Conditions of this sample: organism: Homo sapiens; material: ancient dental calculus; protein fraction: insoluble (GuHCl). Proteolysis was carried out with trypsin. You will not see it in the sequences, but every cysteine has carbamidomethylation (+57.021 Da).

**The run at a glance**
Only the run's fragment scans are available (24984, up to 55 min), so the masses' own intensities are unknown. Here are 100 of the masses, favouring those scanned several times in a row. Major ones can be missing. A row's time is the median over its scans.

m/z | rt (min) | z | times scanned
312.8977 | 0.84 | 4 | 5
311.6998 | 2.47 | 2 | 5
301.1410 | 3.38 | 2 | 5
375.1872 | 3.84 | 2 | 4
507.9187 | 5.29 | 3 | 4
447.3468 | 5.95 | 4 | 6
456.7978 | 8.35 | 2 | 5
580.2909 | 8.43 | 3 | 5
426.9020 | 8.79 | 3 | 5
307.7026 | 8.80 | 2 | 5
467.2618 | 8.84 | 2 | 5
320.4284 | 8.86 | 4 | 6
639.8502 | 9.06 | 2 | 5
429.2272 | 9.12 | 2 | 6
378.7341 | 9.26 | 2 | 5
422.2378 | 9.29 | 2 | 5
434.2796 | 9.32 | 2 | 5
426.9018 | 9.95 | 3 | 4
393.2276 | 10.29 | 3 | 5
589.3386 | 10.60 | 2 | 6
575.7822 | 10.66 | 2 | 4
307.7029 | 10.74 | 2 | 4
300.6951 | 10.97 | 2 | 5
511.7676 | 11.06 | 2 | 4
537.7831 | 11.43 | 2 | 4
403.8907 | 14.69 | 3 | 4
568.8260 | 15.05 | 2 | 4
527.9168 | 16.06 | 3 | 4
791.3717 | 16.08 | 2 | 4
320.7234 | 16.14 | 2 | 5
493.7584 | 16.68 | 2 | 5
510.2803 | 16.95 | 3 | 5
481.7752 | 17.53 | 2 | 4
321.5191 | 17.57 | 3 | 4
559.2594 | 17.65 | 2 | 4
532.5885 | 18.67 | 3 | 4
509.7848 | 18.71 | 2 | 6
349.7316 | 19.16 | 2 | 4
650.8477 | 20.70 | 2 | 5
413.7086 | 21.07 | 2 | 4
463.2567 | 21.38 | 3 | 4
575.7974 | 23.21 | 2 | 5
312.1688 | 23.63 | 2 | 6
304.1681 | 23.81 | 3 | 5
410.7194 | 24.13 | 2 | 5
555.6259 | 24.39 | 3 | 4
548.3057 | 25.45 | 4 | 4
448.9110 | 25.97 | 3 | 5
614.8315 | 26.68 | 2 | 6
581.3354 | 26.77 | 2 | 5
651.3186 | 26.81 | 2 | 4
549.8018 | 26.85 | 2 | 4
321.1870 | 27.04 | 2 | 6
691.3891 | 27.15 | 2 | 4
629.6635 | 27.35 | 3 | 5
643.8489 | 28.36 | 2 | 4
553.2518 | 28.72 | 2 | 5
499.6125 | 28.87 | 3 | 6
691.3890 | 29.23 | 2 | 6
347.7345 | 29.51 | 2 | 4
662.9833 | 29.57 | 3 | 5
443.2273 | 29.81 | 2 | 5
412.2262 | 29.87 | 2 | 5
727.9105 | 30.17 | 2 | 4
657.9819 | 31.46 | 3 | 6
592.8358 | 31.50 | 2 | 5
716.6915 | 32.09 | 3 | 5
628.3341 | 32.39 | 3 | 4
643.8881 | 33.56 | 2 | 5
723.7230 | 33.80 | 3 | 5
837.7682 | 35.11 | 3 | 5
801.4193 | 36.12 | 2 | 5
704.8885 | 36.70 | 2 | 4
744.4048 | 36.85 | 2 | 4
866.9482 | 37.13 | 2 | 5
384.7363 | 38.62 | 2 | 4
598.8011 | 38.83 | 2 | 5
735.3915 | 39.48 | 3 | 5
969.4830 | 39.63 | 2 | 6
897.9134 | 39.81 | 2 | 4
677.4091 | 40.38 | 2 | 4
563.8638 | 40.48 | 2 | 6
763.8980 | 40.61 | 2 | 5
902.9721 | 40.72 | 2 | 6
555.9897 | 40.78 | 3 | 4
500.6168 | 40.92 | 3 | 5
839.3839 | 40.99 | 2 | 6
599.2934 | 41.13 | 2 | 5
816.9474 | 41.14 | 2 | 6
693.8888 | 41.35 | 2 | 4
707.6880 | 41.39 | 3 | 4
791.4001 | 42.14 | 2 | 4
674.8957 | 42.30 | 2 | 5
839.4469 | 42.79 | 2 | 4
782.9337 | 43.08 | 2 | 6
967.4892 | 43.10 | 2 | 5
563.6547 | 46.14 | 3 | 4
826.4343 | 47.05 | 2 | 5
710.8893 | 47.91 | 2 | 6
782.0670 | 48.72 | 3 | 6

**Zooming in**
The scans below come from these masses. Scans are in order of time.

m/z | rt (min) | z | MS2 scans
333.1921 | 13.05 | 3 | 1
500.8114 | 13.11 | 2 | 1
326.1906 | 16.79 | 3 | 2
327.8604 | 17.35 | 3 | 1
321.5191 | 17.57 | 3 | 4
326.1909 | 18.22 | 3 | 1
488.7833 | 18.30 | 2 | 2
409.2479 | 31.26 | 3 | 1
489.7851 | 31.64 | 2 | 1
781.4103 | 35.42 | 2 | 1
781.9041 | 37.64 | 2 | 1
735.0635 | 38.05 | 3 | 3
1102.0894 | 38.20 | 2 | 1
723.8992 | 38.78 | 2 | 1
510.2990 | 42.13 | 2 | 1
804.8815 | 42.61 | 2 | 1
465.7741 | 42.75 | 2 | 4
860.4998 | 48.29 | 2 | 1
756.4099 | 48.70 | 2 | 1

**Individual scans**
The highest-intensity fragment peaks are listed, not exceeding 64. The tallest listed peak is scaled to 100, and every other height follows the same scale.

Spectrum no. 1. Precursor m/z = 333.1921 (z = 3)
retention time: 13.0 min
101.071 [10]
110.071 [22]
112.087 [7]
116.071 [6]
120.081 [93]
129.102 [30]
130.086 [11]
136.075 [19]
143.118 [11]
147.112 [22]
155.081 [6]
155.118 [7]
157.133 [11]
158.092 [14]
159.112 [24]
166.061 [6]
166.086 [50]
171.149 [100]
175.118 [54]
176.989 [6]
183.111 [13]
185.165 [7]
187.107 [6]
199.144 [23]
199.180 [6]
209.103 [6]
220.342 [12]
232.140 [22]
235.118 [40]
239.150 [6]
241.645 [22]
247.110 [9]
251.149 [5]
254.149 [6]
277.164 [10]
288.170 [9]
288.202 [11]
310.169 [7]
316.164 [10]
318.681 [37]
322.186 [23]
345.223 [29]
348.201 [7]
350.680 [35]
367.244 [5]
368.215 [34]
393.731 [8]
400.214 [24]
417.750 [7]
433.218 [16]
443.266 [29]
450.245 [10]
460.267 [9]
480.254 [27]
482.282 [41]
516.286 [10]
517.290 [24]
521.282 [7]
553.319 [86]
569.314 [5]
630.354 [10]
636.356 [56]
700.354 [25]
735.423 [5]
Putative peptide: VVVM(ox)AHLGR
P(correct): 99%
Peak identities:
m/z 175.118: y1 +R
m/z 232.140: y2 +G
m/z 345.223: y3 +L
m/z 482.282: y4 +H
m/z 241.645: y4²⁺
m/z 553.319: y5 +A
m/z 277.164: y5²⁺
m/z 700.354: y6 +M(ox)
m/z 350.680: y6²⁺
m/z 400.214: y7²⁺ +V
m/z 199.144: b2 +VV
m/z 516.286: b5 +VM(ox)A
m/z 158.092: y1-NH3
m/z 636.356: y6-CH4SO
m/z 318.681: y6-CH4SO²⁺
m/z 735.423: y7-CH4SO
m/z 368.215: y7-CH4SO²⁺
m/z 171.149: a2
m/z 322.186: internal AHL
m/z 110.071: Imm-H
m/z 112.087: Imm-R-NH3

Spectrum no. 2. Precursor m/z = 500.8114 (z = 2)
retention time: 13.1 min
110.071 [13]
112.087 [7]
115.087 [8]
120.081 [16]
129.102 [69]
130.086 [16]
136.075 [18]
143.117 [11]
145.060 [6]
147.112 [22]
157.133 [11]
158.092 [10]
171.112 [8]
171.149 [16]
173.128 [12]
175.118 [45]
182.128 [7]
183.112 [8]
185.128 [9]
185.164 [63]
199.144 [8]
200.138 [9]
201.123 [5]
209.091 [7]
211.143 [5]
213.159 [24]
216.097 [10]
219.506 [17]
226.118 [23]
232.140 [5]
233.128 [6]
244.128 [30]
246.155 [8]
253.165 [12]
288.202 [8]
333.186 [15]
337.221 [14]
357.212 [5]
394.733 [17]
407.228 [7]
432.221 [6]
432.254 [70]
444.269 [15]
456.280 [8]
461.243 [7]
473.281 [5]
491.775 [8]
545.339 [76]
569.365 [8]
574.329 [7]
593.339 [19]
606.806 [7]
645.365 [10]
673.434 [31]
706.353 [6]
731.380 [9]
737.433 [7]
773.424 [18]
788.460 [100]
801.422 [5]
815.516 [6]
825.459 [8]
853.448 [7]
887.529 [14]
Putative peptide: IVDKIVTGR
P(correct): 99%
Peak identities:
m/z 175.118: y1 +R
m/z 232.140: y2 +G
m/z 333.186: y3 +T
m/z 432.254: y4 +V
m/z 545.339: y5 +I
m/z 673.434: y6 +K
m/z 337.221: y6²⁺
m/z 788.460: y7 +D
m/z 394.733: y7²⁺
m/z 887.529: y8 +V
m/z 444.269: y8²⁺
m/z 213.159: b2 +IV
m/z 456.280: b4 +DK
m/z 569.365: b5 +I
m/z 158.092: y1-NH3
m/z 185.164: a2
m/z 173.128: internal VT-CO
m/z 183.112: internal VT-H2O
m/z 201.123: internal VT
m/z 244.128: internal DK
m/z 357.212: internal DKI
m/z 112.087: Imm-R-NH3

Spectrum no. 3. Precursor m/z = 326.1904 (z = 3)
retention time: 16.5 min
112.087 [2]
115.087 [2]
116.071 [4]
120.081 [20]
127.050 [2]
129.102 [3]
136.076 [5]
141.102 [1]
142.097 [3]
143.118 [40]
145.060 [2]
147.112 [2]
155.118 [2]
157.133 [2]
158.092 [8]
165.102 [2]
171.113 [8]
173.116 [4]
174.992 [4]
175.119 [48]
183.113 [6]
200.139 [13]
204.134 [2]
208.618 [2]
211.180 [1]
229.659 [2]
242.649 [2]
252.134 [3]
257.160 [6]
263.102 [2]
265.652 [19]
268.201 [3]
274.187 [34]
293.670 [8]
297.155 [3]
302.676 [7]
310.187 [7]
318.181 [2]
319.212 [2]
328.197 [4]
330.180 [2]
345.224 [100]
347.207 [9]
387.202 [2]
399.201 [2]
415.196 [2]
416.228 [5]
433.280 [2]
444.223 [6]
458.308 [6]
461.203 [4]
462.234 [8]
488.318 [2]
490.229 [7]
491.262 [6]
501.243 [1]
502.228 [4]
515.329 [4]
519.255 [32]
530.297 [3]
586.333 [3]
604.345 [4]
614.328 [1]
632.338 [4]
Putative peptide: GK(me)FDGLAVR
P(correct): 85%
Peak identities:
m/z 175.119: y1 +R
m/z 274.187: y2 +V
m/z 345.224: y3 +A
m/z 173.116: y3²⁺
m/z 458.308: y4 +L
m/z 229.659: y4²⁺
m/z 515.329: y5 +G
m/z 200.139: b2 +GK(me)
m/z 347.207: b3 +F
m/z 462.234: b4 +D
m/z 519.255: b5 +G
m/z 632.338: b6 +L
m/z 158.092: y1-NH3
m/z 257.160: y2-NH3
m/z 328.197: y3-NH3
m/z 183.113: b2-NH3
m/z 330.180: b3-NH3
m/z 165.102: b3-H2O²⁺
m/z 444.223: b4-H2O
m/z 501.243: b5-H2O
m/z 502.228: b5-NH3
m/z 614.328: b6-H2O
m/z 319.212: a3
m/z 491.262: a5
m/z 604.345: a6
m/z 143.118: internal GL-CO
m/z 171.113: internal GL
m/z 263.102: internal FD
m/z 112.087: Imm-R-NH3
m/z 120.081: Imm-F

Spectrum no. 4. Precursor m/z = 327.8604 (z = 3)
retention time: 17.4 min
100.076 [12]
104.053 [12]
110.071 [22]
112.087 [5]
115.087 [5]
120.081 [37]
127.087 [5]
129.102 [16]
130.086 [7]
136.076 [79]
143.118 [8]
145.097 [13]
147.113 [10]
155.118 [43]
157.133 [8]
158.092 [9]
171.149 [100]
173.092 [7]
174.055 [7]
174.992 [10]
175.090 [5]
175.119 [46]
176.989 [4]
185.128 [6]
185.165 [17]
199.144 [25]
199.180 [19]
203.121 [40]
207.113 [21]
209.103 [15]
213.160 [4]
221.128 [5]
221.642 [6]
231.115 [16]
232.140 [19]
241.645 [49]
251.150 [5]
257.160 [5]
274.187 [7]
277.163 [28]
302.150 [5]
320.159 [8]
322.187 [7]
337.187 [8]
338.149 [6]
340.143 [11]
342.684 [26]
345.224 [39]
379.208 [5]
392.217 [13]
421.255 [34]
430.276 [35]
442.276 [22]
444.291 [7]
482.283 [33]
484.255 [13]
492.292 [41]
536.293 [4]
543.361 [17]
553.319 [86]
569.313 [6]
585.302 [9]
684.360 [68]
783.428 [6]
Relative to scan 1, this peptide measures about 16.00 Da lighter. Shared peaks include that scan's b2, y1, y2, y3, y4, y4²⁺, y5 and y5²⁺. Moved by the same mass, divided by the ion's charge: scan 1's y6 to 684.360, y6²⁺ to 342.684, y7²⁺ to 392.217.
Putative peptide: VVVMAHLGR
P(correct): 99%
Peak identities:
m/z 175.119: y1 +R
m/z 232.140: y2 +G
m/z 345.224: y3 +L
m/z 482.283: y4 +H
m/z 241.645: y4²⁺
m/z 553.319: y5 +A
m/z 277.163: y5²⁺
m/z 684.360: y6 +M
m/z 342.684: y6²⁺
m/z 783.428: y7 +V
m/z 392.217: y7²⁺
m/z 199.144: b2 +VV
m/z 158.092: y1-NH3
m/z 536.293: y5-NH3
m/z 171.149: a2
m/z 322.187: prec-NH3³⁺
m/z 203.121: internal VM-CO
m/z 209.103: internal AH
m/z 231.115: internal VM
m/z 251.150: internal HL
m/z 302.150: internal VMA
m/z 340.143: internal MAH
m/z 379.208: internal AHLG
m/z 104.053: Imm-M
m/z 110.071: Imm-H
m/z 112.087: Imm-R-NH3

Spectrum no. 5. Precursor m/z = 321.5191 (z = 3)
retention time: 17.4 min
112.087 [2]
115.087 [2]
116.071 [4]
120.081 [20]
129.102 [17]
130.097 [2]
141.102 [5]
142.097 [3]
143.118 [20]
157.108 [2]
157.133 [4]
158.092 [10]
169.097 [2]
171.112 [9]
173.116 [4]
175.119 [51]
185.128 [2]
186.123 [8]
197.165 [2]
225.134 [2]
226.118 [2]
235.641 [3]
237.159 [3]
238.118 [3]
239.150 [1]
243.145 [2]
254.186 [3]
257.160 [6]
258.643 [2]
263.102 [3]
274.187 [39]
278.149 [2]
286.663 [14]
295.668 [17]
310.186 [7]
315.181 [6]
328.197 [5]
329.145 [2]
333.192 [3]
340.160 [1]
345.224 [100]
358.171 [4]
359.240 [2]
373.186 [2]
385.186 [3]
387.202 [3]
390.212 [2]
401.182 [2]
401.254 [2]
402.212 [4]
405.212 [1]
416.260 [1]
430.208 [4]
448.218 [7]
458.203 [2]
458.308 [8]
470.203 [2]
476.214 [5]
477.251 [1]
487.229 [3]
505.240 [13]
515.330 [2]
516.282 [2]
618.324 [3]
Compared with scan 3, the neutral mass is about 14.01 Da lighter. Recurring here: scan 3's y1, y2, y3, y3²⁺, y4 and y5. Moved by the same mass: that scan's b2 to 186.123, b3 to 333.192, b4 to 448.218, b5 to 505.240, b6 to 618.324.
Putative peptide: GKFDGLAVR
P(correct): 99%
Peak identities:
m/z 175.119: y1 +R
m/z 274.187: y2 +V
m/z 345.224: y3 +A
m/z 173.116: y3²⁺
m/z 458.308: y4 +L
m/z 515.330: y5 +G
m/z 186.123: b2 +GK
m/z 333.192: b3 +F
m/z 448.218: b4 +D
m/z 505.240: b5 +G
m/z 618.324: b6 +L
m/z 157.108: y1-H2O
m/z 158.092: y1-NH3
m/z 257.160: y2-NH3
m/z 328.197: y3-NH3
m/z 169.097: b2-NH3
m/z 315.181: b3-H2O
m/z 430.208: b4-H2O
m/z 487.229: b5-H2O
m/z 143.118: internal GL-CO
m/z 157.133: internal LA-CO
m/z 171.112: internal GL
m/z 185.128: internal LA
m/z 263.102: internal FD
m/z 112.087: Imm-R-NH3
m/z 120.081: Imm-F

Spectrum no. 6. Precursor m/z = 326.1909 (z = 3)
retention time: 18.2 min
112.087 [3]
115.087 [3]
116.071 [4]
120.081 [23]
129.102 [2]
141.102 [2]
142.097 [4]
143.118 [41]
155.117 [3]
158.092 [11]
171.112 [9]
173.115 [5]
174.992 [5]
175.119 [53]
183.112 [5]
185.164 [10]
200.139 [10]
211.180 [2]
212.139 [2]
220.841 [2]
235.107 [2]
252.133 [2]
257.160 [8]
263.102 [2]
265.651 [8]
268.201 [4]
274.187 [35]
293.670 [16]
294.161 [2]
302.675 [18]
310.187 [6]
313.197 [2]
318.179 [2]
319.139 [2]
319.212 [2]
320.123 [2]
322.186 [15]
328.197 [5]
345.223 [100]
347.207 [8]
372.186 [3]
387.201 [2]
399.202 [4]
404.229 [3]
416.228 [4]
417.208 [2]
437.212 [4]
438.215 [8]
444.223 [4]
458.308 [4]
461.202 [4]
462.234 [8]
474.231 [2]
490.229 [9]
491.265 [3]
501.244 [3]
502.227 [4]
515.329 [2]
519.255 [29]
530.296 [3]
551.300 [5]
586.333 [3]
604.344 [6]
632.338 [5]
Same precursor as scan 3, but 2 min later. Shared peaks include scan 3's b5, b6, y1, y2, y3, y3²⁺, y4 and y5.
Putative peptide: GK(me)FDGLAVR
P(correct): 85%
Peak identities:
m/z 175.119: y1 +R
m/z 274.187: y2 +V
m/z 345.223: y3 +A
m/z 173.115: y3²⁺
m/z 458.308: y4 +L
m/z 515.329: y5 +G
m/z 200.139: b2 +GK(me)
m/z 347.207: b3 +F
m/z 462.234: b4 +D
m/z 519.255: b5 +G
m/z 632.338: b6 +L
m/z 158.092: y1-NH3
m/z 257.160: y2-NH3
m/z 328.197: y3-NH3
m/z 183.112: b2-NH3
m/z 444.223: b4-H2O
m/z 501.244: b5-H2O
m/z 502.227: b5-NH3
m/z 319.212: a3
m/z 604.344: a6
m/z 143.118: internal GL-CO
m/z 171.112: internal GL
m/z 235.107: internal FD-CO
m/z 263.102: internal FD
m/z 320.123: internal FDG
m/z 112.087: Imm-R-NH3
m/z 120.081: Imm-F

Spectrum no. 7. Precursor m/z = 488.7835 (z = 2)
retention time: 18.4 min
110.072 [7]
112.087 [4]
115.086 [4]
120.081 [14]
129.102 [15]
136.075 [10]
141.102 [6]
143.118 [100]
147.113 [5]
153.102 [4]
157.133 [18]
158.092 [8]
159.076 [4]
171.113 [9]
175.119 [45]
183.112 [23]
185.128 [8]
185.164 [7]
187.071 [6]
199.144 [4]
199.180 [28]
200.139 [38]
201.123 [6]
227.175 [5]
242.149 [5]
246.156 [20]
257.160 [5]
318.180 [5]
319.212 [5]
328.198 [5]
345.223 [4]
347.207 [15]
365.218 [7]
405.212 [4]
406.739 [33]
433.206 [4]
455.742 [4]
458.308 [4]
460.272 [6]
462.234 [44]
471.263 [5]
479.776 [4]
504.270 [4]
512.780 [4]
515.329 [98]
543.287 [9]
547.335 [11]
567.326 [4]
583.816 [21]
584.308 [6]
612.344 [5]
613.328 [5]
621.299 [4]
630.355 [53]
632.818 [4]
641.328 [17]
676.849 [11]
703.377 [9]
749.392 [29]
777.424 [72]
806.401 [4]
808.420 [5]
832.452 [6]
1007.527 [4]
Same neutral mass as scan 6, in a different charge state and at about the same time. Recurring here: scan 6's b2, b3, b4, y1, y3, y4 and y5.
Putative peptide: GK(me)FDGLAVR
P(correct): 90%
Peak identities:
m/z 175.119: y1 +R
m/z 345.223: y3 +AV
m/z 458.308: y4 +L
m/z 515.329: y5 +G
m/z 630.355: y6 +D
m/z 777.424: y7 +F
m/z 460.272: y8²⁺ +K(me)
m/z 200.139: b2 +GK(me)
m/z 347.207: b3 +F
m/z 462.234: b4 +D
m/z 703.377: b7 +GLA
m/z 158.092: y1-NH3
m/z 257.160: y2-NH3
m/z 328.198: y3-NH3
m/z 612.344: y6-H2O
m/z 613.328: y6-NH3
m/z 183.112: b2-NH3
m/z 319.212: a3
m/z 479.776: prec-H2O²⁺
m/z 143.118: internal GL-CO
m/z 157.133: internal LA-CO
m/z 171.113: internal GL
m/z 185.128: internal LA
m/z 242.149: internal GLA
m/z 405.212: internal K(me)FD
m/z 433.206: internal FDGL
m/z 112.087: Imm-R-NH3
m/z 120.081: Imm-F

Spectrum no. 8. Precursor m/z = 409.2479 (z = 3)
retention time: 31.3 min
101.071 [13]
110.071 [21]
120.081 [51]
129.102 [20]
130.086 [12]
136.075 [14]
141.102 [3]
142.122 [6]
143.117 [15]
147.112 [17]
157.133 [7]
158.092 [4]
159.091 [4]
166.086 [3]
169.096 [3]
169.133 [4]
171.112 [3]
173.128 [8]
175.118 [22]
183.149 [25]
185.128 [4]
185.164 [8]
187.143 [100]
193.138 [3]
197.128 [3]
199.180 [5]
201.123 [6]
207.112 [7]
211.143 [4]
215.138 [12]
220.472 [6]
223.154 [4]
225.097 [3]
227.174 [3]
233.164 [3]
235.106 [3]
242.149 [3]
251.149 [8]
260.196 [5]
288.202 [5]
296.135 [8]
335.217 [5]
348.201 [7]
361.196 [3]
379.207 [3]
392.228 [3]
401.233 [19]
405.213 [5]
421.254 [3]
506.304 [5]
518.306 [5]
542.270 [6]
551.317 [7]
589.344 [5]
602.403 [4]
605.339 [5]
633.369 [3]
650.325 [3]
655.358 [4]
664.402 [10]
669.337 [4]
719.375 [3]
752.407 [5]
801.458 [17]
Putative peptide: TIPIHIQYLK
P(correct): 99%
Peak identities:
m/z 147.112: y1 +K
m/z 260.196: y2 +L
m/z 551.317: y4 +QY
m/z 664.402: y5 +I
m/z 801.458: y6 +H
m/z 401.233: y6²⁺
m/z 506.304: y8²⁺ +PI
m/z 215.138: b2 +TI
m/z 129.102: y1-H2O
m/z 130.086: y1-NH3
m/z 197.128: b2-H2O
m/z 187.143: a2
m/z 183.149: internal IP-CO
m/z 211.143: internal IP
m/z 223.154: internal IH-CO
m/z 242.149: internal IQ
m/z 251.149: internal IH
m/z 348.201: internal PIH
m/z 379.207: internal HIQ
m/z 405.213: internal IQY
m/z 542.270: internal HIQY
m/z 589.344: internal PIHIQ
m/z 752.407: internal PIHIQY
m/z 101.071: Imm-Q
m/z 110.071: Imm-H
m/z 136.075: Imm-Y

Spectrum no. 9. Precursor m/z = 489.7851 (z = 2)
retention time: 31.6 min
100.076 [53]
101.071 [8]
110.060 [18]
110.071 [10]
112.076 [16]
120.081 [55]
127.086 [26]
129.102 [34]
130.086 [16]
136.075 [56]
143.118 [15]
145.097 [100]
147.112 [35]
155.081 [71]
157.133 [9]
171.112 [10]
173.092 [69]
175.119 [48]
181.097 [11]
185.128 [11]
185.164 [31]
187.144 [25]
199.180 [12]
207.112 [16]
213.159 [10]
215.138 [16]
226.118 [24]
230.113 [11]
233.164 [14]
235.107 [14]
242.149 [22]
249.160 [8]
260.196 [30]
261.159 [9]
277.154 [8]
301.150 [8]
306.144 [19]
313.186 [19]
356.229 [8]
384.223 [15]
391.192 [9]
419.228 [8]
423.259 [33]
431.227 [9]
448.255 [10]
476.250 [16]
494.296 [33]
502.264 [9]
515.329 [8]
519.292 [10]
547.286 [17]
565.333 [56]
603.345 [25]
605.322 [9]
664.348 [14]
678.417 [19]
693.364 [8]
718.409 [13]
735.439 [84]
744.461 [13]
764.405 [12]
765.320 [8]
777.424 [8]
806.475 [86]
Putative peptide: ATAGLAAYLK
P(correct): 99%
Peak identities:
m/z 147.112: y1 +K
m/z 260.196: y2 +L
m/z 423.259: y3 +Y
m/z 494.296: y4 +A
m/z 565.333: y5 +A
m/z 678.417: y6 +L
m/z 735.439: y7 +G
m/z 806.475: y8 +A
m/z 173.092: b2 +AT
m/z 301.150: b4 +AG
m/z 129.102: y1-H2O
m/z 130.086: y1-NH3
m/z 718.409: y7-NH3
m/z 155.081: b2-H2O
m/z 226.118: b3-H2O
m/z 145.097: a2
m/z 143.118: internal GL-CO
m/z 157.133: internal LA-CO
m/z 171.112: internal GL
m/z 185.128: internal LA
m/z 207.112: internal AY-CO
m/z 230.113: internal TAG
m/z 235.107: internal AY
m/z 242.149: internal AGL
m/z 249.160: internal YL-CO
m/z 277.154: internal YL
m/z 306.144: internal AAY
m/z 313.186: internal AGLA
m/z 419.228: internal LAAY
m/z 136.075: Imm-Y

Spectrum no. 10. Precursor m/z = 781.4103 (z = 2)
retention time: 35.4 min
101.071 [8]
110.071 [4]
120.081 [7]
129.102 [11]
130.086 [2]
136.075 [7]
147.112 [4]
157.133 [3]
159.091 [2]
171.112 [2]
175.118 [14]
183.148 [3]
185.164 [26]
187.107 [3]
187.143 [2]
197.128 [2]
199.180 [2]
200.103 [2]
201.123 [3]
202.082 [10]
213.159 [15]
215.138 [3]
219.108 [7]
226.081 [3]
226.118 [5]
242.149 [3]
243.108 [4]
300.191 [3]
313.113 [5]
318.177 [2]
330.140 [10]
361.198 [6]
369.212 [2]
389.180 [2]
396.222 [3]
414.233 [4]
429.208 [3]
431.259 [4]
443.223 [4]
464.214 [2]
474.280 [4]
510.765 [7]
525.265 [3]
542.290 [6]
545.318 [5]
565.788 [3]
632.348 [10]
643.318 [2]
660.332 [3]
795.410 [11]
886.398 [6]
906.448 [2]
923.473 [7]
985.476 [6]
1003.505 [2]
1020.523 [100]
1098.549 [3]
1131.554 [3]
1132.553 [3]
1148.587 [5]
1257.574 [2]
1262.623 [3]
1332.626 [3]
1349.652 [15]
Putative peptide: LVSNQPQYSALWR
P(correct): 99%
Peak identities:
m/z 175.118: y1 +R
m/z 361.198: y2 +W
m/z 474.280: y3 +L
m/z 545.318: y4 +A
m/z 632.348: y5 +S
m/z 795.410: y6 +Y
m/z 923.473: y7 +Q
m/z 1020.523: y8 +P
m/z 510.765: y8²⁺
m/z 1148.587: y9 +Q
m/z 1262.623: y10 +N
m/z 1349.652: y11 +S
m/z 213.159: b2 +LV
m/z 300.191: b3 +S
m/z 414.233: b4 +N
m/z 542.290: b5 +Q
m/z 906.448: y7-NH3
m/z 1003.505: y8-NH3
m/z 1131.554: y9-NH3
m/z 565.788: y9-H2O²⁺
m/z 1332.626: y11-NH3
m/z 396.222: b4-H2O
m/z 525.265: b5-NH3
m/z 185.164: a2
m/z 187.107: internal VS
m/z 202.082: internal SN
m/z 226.118: internal QP
m/z 243.108: internal NQ
m/z 330.140: internal SNQ
m/z 389.180: internal PQY
m/z 429.208: internal VSNQ
m/z 660.332: internal PQYSAL
m/z 101.071: Imm-Q
m/z 136.075: Imm-Y
m/z 159.091: Imm-W
m/z 1132.553: y9-NH3 isotope

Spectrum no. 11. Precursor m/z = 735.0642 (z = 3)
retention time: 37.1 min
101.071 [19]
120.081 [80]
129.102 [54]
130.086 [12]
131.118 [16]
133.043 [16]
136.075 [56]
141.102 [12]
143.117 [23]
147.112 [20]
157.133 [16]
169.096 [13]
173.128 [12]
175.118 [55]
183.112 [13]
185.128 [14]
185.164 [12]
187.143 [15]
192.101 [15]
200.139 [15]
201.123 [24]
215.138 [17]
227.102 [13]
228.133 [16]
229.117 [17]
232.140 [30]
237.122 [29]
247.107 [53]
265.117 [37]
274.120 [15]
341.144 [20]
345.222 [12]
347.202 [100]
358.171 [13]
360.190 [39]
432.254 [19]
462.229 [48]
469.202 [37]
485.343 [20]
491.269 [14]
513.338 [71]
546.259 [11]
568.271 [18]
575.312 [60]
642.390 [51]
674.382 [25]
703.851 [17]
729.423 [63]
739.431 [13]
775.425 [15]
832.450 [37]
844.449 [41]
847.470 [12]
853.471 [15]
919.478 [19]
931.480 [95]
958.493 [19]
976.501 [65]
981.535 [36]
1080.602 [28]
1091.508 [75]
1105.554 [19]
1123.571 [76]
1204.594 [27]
Putative peptide: no confident match

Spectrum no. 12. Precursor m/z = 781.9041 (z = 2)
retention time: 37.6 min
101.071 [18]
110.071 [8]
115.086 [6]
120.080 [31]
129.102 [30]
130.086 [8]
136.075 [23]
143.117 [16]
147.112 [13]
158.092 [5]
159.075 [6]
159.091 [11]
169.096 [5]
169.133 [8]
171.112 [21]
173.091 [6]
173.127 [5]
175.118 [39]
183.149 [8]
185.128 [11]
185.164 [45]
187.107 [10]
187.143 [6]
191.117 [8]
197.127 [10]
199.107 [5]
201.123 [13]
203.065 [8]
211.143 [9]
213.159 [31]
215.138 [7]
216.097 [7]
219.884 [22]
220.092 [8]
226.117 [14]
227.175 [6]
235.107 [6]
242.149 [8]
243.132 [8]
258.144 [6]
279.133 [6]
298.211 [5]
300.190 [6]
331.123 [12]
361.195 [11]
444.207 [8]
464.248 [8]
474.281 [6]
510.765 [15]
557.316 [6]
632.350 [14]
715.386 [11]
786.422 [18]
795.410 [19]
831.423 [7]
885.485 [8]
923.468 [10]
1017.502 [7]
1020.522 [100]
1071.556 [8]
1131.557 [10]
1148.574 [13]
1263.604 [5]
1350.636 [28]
Relative to scan 10, this peptide measures about 0.99 Da heavier. Recurring here: that scan's y2, y3, y5, y6, y7, y8, y8²⁺ and y9. Shifted by that mass: that scan's y10 to 1263.604, y11 to 1350.636.
Putative peptide: LVSN(deam)QPQYSALWR
P(correct): 95%
Peak identities:
m/z 175.118: y1 +R
m/z 361.195: y2 +W
m/z 474.281: y3 +L
m/z 632.350: y5 +SA
m/z 795.410: y6 +Y
m/z 923.468: y7 +Q
m/z 1020.522: y8 +P
m/z 510.765: y8²⁺
m/z 1148.574: y9 +Q
m/z 1263.604: y10 +N(deam)
m/z 1350.636: y11 +S
m/z 213.159: b2 +LV
m/z 300.190: b3 +S
m/z 158.092: y1-NH3
m/z 1131.557: y9-NH3
m/z 185.164: a2
m/z 159.075: internal SA
m/z 169.096: internal VS-H2O
m/z 185.128: internal AL
m/z 187.107: internal VS
m/z 203.065: internal SN(deam)
m/z 226.117: internal QP
m/z 331.123: internal SN(deam)Q
m/z 101.071: Imm-Q
m/z 136.075: Imm-Y
m/z 159.091: Imm-W

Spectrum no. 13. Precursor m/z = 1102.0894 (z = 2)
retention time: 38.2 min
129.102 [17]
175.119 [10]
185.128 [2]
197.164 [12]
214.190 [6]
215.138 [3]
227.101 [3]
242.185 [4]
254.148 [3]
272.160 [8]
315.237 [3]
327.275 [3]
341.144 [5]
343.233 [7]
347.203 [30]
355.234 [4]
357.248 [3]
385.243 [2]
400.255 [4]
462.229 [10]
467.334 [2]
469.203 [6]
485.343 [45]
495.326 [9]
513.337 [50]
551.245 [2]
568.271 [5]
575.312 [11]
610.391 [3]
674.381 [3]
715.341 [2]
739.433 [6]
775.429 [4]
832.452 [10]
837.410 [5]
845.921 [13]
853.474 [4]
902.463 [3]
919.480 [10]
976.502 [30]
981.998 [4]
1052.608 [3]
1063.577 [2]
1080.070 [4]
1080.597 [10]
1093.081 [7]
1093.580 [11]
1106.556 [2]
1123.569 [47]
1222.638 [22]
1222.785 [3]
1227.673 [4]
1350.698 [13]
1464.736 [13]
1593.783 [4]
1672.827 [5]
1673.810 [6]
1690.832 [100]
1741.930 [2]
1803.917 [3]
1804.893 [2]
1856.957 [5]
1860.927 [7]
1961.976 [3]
Putative peptide: no peptide assigned

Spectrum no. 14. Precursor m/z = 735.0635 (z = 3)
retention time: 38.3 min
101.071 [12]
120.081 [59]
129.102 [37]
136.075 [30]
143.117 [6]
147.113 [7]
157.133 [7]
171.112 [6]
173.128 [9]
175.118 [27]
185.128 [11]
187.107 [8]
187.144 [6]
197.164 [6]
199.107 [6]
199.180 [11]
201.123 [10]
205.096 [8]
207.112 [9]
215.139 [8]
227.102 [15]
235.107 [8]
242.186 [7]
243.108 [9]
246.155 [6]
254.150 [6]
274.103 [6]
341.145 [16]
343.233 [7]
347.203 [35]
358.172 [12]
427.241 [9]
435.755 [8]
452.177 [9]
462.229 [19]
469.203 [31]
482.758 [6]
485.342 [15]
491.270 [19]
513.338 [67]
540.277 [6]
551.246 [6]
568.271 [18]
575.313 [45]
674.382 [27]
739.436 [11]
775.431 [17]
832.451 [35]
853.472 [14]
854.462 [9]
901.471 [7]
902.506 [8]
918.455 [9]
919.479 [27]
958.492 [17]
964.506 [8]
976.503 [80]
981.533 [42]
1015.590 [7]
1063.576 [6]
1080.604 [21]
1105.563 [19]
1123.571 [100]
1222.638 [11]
Putative peptide: unassigned

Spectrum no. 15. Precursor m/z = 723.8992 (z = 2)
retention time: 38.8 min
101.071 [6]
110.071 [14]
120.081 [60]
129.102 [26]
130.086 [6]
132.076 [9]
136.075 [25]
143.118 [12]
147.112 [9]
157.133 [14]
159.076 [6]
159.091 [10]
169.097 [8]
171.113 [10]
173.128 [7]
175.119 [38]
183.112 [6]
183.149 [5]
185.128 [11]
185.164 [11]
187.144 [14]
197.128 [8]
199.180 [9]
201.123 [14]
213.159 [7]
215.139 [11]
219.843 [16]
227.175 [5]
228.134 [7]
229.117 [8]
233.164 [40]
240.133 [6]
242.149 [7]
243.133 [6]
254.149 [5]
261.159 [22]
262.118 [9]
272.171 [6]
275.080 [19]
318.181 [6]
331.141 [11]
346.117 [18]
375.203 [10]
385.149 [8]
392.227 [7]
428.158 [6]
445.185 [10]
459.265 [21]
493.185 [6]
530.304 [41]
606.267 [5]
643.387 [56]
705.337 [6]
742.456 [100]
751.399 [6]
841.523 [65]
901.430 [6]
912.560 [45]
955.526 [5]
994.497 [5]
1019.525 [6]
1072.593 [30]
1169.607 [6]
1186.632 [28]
Putative peptide: LFNCAVVIAGGAVR
P(correct): 99%
Peak identities:
m/z 175.119: y1 +R
m/z 459.265: y5
m/z 530.304: y6 +A
m/z 643.387: y7 +I
m/z 742.456: y8 +V
m/z 841.523: y9 +V
m/z 912.560: y10 +A
m/z 1072.593: y11 +C
m/z 1186.632: y12 +N
m/z 261.159: b2 +LF
m/z 375.203: b3 +N
m/z 606.267: b5 +CA
m/z 705.337: b6 +V
m/z 1169.607: y12-NH3
m/z 233.164: a2
m/z 143.118: internal AV-CO
m/z 157.133: internal IA-CO
m/z 171.113: internal AV
m/z 185.128: internal IA
m/z 185.164: internal VI-CO
m/z 213.159: internal VI
m/z 228.134: internal GAV
m/z 242.149: internal IAG
m/z 262.118: internal FN
m/z 275.080: internal NC
m/z 331.141: internal CAV
m/z 346.117: internal NCA
m/z 445.185: internal NCAV
m/z 493.185: internal FNCA
m/z 120.081: Imm-F

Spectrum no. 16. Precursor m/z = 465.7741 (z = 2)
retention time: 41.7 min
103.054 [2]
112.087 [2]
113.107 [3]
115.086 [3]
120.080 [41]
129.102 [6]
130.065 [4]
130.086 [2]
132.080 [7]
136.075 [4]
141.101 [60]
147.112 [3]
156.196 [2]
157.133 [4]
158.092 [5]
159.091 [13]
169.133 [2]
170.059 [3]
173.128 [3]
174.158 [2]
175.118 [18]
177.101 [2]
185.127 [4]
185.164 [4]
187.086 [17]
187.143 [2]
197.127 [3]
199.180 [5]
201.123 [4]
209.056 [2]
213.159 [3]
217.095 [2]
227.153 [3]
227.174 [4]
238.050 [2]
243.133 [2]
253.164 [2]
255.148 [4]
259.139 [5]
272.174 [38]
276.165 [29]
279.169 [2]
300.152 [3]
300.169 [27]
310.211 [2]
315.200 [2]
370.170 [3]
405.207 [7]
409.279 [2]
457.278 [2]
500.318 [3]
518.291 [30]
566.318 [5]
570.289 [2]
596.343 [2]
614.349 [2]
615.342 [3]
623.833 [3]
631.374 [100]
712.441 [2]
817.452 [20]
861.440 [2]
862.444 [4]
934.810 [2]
Putative peptide: LWLLQ(deam)TR
P(correct): 99%
Peak identities:
m/z 175.118: y1 +R
m/z 276.165: y2 +T
m/z 405.207: y3 +Q(deam)
m/z 518.291: y4 +L
m/z 631.374: y5 +L
m/z 817.452: y6 +W
m/z 300.169: b2 +LW
m/z 158.092: y1-NH3
m/z 259.139: y2-NH3
m/z 614.349: y5-NH3
m/z 272.174: a2
m/z 199.180: internal LL-CO
m/z 227.174: internal LL
m/z 243.133: internal LQ(deam)
m/z 112.087: Imm-R-NH3
m/z 159.091: Imm-W

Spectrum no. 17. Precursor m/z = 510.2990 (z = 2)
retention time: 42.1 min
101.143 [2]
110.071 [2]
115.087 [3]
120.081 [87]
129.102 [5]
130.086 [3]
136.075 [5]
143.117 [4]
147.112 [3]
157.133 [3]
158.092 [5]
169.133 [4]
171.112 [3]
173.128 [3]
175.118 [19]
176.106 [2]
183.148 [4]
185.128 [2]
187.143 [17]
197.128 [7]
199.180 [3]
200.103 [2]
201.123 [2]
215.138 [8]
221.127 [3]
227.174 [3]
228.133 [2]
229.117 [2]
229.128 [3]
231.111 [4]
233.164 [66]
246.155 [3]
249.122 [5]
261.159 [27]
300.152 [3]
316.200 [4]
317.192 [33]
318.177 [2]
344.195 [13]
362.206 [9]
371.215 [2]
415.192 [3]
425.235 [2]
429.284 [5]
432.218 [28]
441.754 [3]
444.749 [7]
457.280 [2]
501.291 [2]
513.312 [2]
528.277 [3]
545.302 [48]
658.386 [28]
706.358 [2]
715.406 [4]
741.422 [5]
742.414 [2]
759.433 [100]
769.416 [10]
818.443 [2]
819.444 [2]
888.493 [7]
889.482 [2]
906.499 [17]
Putative peptide: LFTLLN(deam)AAR
P(correct): 98%
Peak identities:
m/z 175.118: y1 +R
m/z 246.155: y2 +A
m/z 317.192: y3 +A
m/z 432.218: y4 +N(deam)
m/z 545.302: y5 +L
m/z 658.386: y6 +L
m/z 759.433: y7 +T
m/z 906.499: y8 +F
m/z 261.159: b2 +LF
m/z 362.206: b3 +T
m/z 158.092: y1-NH3
m/z 229.128: y2-NH3
m/z 415.192: y4-NH3
m/z 528.277: y5-NH3
m/z 741.422: y7-H2O
m/z 371.215: y7-H2O²⁺
m/z 888.493: y8-H2O
m/z 889.482: y8-NH3
m/z 444.749: y8-H2O²⁺
m/z 344.195: b3-H2O
m/z 457.280: b4-H2O
m/z 233.164: a2
m/z 501.291: prec-H2O²⁺
m/z 187.143: internal TL-CO
m/z 197.128: internal TL-H2O
m/z 199.180: internal LL-CO
m/z 201.123: internal LN(deam)-CO
m/z 215.138: internal TL
m/z 221.127: internal FT-CO
m/z 227.174: internal LL
m/z 229.117: internal LN(deam)
m/z 231.111: internal FT-H2O
m/z 249.122: internal FT
m/z 300.152: internal LN(deam)A
m/z 120.081: Imm-F

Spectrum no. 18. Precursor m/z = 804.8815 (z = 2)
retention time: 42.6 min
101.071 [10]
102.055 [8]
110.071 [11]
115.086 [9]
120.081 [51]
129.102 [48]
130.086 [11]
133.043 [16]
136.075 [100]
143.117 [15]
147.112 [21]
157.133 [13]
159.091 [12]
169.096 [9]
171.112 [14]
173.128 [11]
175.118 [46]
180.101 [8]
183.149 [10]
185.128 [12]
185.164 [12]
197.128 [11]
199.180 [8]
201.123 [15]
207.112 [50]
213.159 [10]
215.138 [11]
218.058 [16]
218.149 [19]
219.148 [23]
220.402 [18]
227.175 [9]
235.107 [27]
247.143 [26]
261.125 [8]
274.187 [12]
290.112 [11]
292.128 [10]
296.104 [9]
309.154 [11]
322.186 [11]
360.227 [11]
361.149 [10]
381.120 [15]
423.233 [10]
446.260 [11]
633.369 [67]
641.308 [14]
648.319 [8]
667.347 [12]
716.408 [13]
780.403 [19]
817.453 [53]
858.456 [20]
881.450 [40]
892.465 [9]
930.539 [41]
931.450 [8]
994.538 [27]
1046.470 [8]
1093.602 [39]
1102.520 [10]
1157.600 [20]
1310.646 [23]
Putative peptide: AYGCYLTM(ox)PLTFR
P(correct): 99%
Peak identities:
m/z 175.118: y1 +R
m/z 322.186: y2 +F
m/z 423.233: y3 +T
m/z 633.369: y5 +PL
m/z 780.403: y6 +M(ox)
m/z 881.450: y7 +T
m/z 994.538: y8 +L
m/z 1157.600: y9 +Y
m/z 235.107: b2 +AY
m/z 292.128: b3 +G
m/z 716.408: y6-CH4SO
m/z 817.453: y7-CH4SO
m/z 930.539: y8-CH4SO
m/z 1093.602: y9-CH4SO
m/z 1310.646: y11-CH4SO
m/z 207.112: a2
m/z 381.120: internal YGC
m/z 120.081: Imm-F
m/z 133.043: Imm-C(cam)
m/z 136.075: Imm-Y

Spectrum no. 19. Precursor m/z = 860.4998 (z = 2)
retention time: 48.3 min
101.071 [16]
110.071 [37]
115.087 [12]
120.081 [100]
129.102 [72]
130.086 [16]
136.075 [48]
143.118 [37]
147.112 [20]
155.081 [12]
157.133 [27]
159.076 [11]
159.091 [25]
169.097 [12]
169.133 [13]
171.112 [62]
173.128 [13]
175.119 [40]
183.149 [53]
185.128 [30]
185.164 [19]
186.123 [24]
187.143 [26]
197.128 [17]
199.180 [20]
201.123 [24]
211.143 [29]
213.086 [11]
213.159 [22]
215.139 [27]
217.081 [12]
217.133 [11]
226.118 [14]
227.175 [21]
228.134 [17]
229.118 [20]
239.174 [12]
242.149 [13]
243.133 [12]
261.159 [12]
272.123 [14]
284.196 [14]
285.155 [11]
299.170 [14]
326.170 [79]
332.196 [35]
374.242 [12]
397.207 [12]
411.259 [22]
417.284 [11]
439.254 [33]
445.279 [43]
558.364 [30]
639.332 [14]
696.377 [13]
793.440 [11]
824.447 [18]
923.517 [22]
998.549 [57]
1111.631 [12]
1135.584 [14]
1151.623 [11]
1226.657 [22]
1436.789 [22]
Putative peptide: VALPLDIPVEAELGKVG
P(correct): 80%
Peak identities:
m/z 998.549: y10
m/z 1111.631: y11 +I
m/z 1226.657: y12 +D
m/z 1436.789: y14 +PL
m/z 171.112: b2 +VA
m/z 284.196: b3 +L
m/z 143.118: a2

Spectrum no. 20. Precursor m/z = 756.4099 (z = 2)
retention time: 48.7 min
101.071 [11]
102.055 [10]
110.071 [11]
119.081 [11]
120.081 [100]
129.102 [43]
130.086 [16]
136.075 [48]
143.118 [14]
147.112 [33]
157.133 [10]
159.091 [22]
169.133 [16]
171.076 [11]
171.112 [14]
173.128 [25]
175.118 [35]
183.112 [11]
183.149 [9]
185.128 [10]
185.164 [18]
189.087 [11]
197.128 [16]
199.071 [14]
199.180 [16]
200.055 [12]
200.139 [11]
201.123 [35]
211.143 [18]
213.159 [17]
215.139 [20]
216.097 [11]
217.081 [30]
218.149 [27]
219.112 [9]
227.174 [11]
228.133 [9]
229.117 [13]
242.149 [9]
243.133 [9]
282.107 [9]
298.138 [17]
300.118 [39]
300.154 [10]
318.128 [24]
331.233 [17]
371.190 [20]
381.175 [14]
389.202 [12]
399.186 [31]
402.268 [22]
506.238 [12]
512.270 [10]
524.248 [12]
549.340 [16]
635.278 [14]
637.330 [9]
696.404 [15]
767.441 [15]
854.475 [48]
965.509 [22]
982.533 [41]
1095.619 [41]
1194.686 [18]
Putative peptide: TN(deam)TVLQSAFFALAK
P(correct): 95%
Peak identities:
m/z 147.112: y1 +K
m/z 218.149: y2 +A
m/z 331.233: y3 +L
m/z 402.268: y4 +A
m/z 549.340: y5 +F
m/z 696.404: y6 +F
m/z 767.441: y7 +A
m/z 854.475: y8 +S
m/z 982.533: y9 +Q
m/z 1095.619: y10 +L
m/z 1194.686: y11 +V
m/z 217.081: b2 +TN(deam)
m/z 318.128: b3 +T
m/z 129.102: y1-H2O
m/z 130.086: y1-NH3
m/z 200.139: y2-H2O
m/z 201.123: y2-NH3
m/z 965.509: y9-NH3
m/z 199.071: b2-H2O
m/z 200.055: b2-NH3
m/z 300.118: b3-H2O
m/z 399.186: b4-H2O
m/z 512.270: b5-H2O
m/z 189.087: a2
m/z 157.133: internal AL-CO
m/z 185.128: internal AL
m/z 185.164: internal VL-CO
m/z 213.159: internal VL
m/z 216.097: internal QS
m/z 219.112: internal AF
m/z 242.149: internal LQ
m/z 101.071: Imm-Q
m/z 120.081: Imm-F

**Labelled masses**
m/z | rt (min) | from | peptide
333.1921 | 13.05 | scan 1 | VVVM(ox)AHLGR
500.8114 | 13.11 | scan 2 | IVDKIVTGR
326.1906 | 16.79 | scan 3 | GK(me)FDGLAVR
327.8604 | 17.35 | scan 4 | VVVMAHLGR
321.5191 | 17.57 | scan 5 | GKFDGLAVR
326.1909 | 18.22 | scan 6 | GK(me)FDGLAVR
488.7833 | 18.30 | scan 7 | GK(me)FDGLAVR
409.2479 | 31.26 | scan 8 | TIPIHIQYLK
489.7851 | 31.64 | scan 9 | ATAGLAAYLK
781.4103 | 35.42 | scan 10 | LVSNQPQYSALWR
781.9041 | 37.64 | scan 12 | LVSN(deam)QPQYSALWR
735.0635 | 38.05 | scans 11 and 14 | not assigned
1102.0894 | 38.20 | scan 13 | not assigned
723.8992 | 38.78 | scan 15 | LFNCAVVIAGGAVR
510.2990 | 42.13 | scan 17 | LFTLLN(deam)AAR
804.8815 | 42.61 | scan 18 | AYGCYLTM(ox)PLTFR
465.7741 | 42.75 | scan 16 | LWLLQ(deam)TR
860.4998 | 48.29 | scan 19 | VALPLDIPVEAELGKVG (uncertain)
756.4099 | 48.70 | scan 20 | TN(deam)TVLQSAFFALAK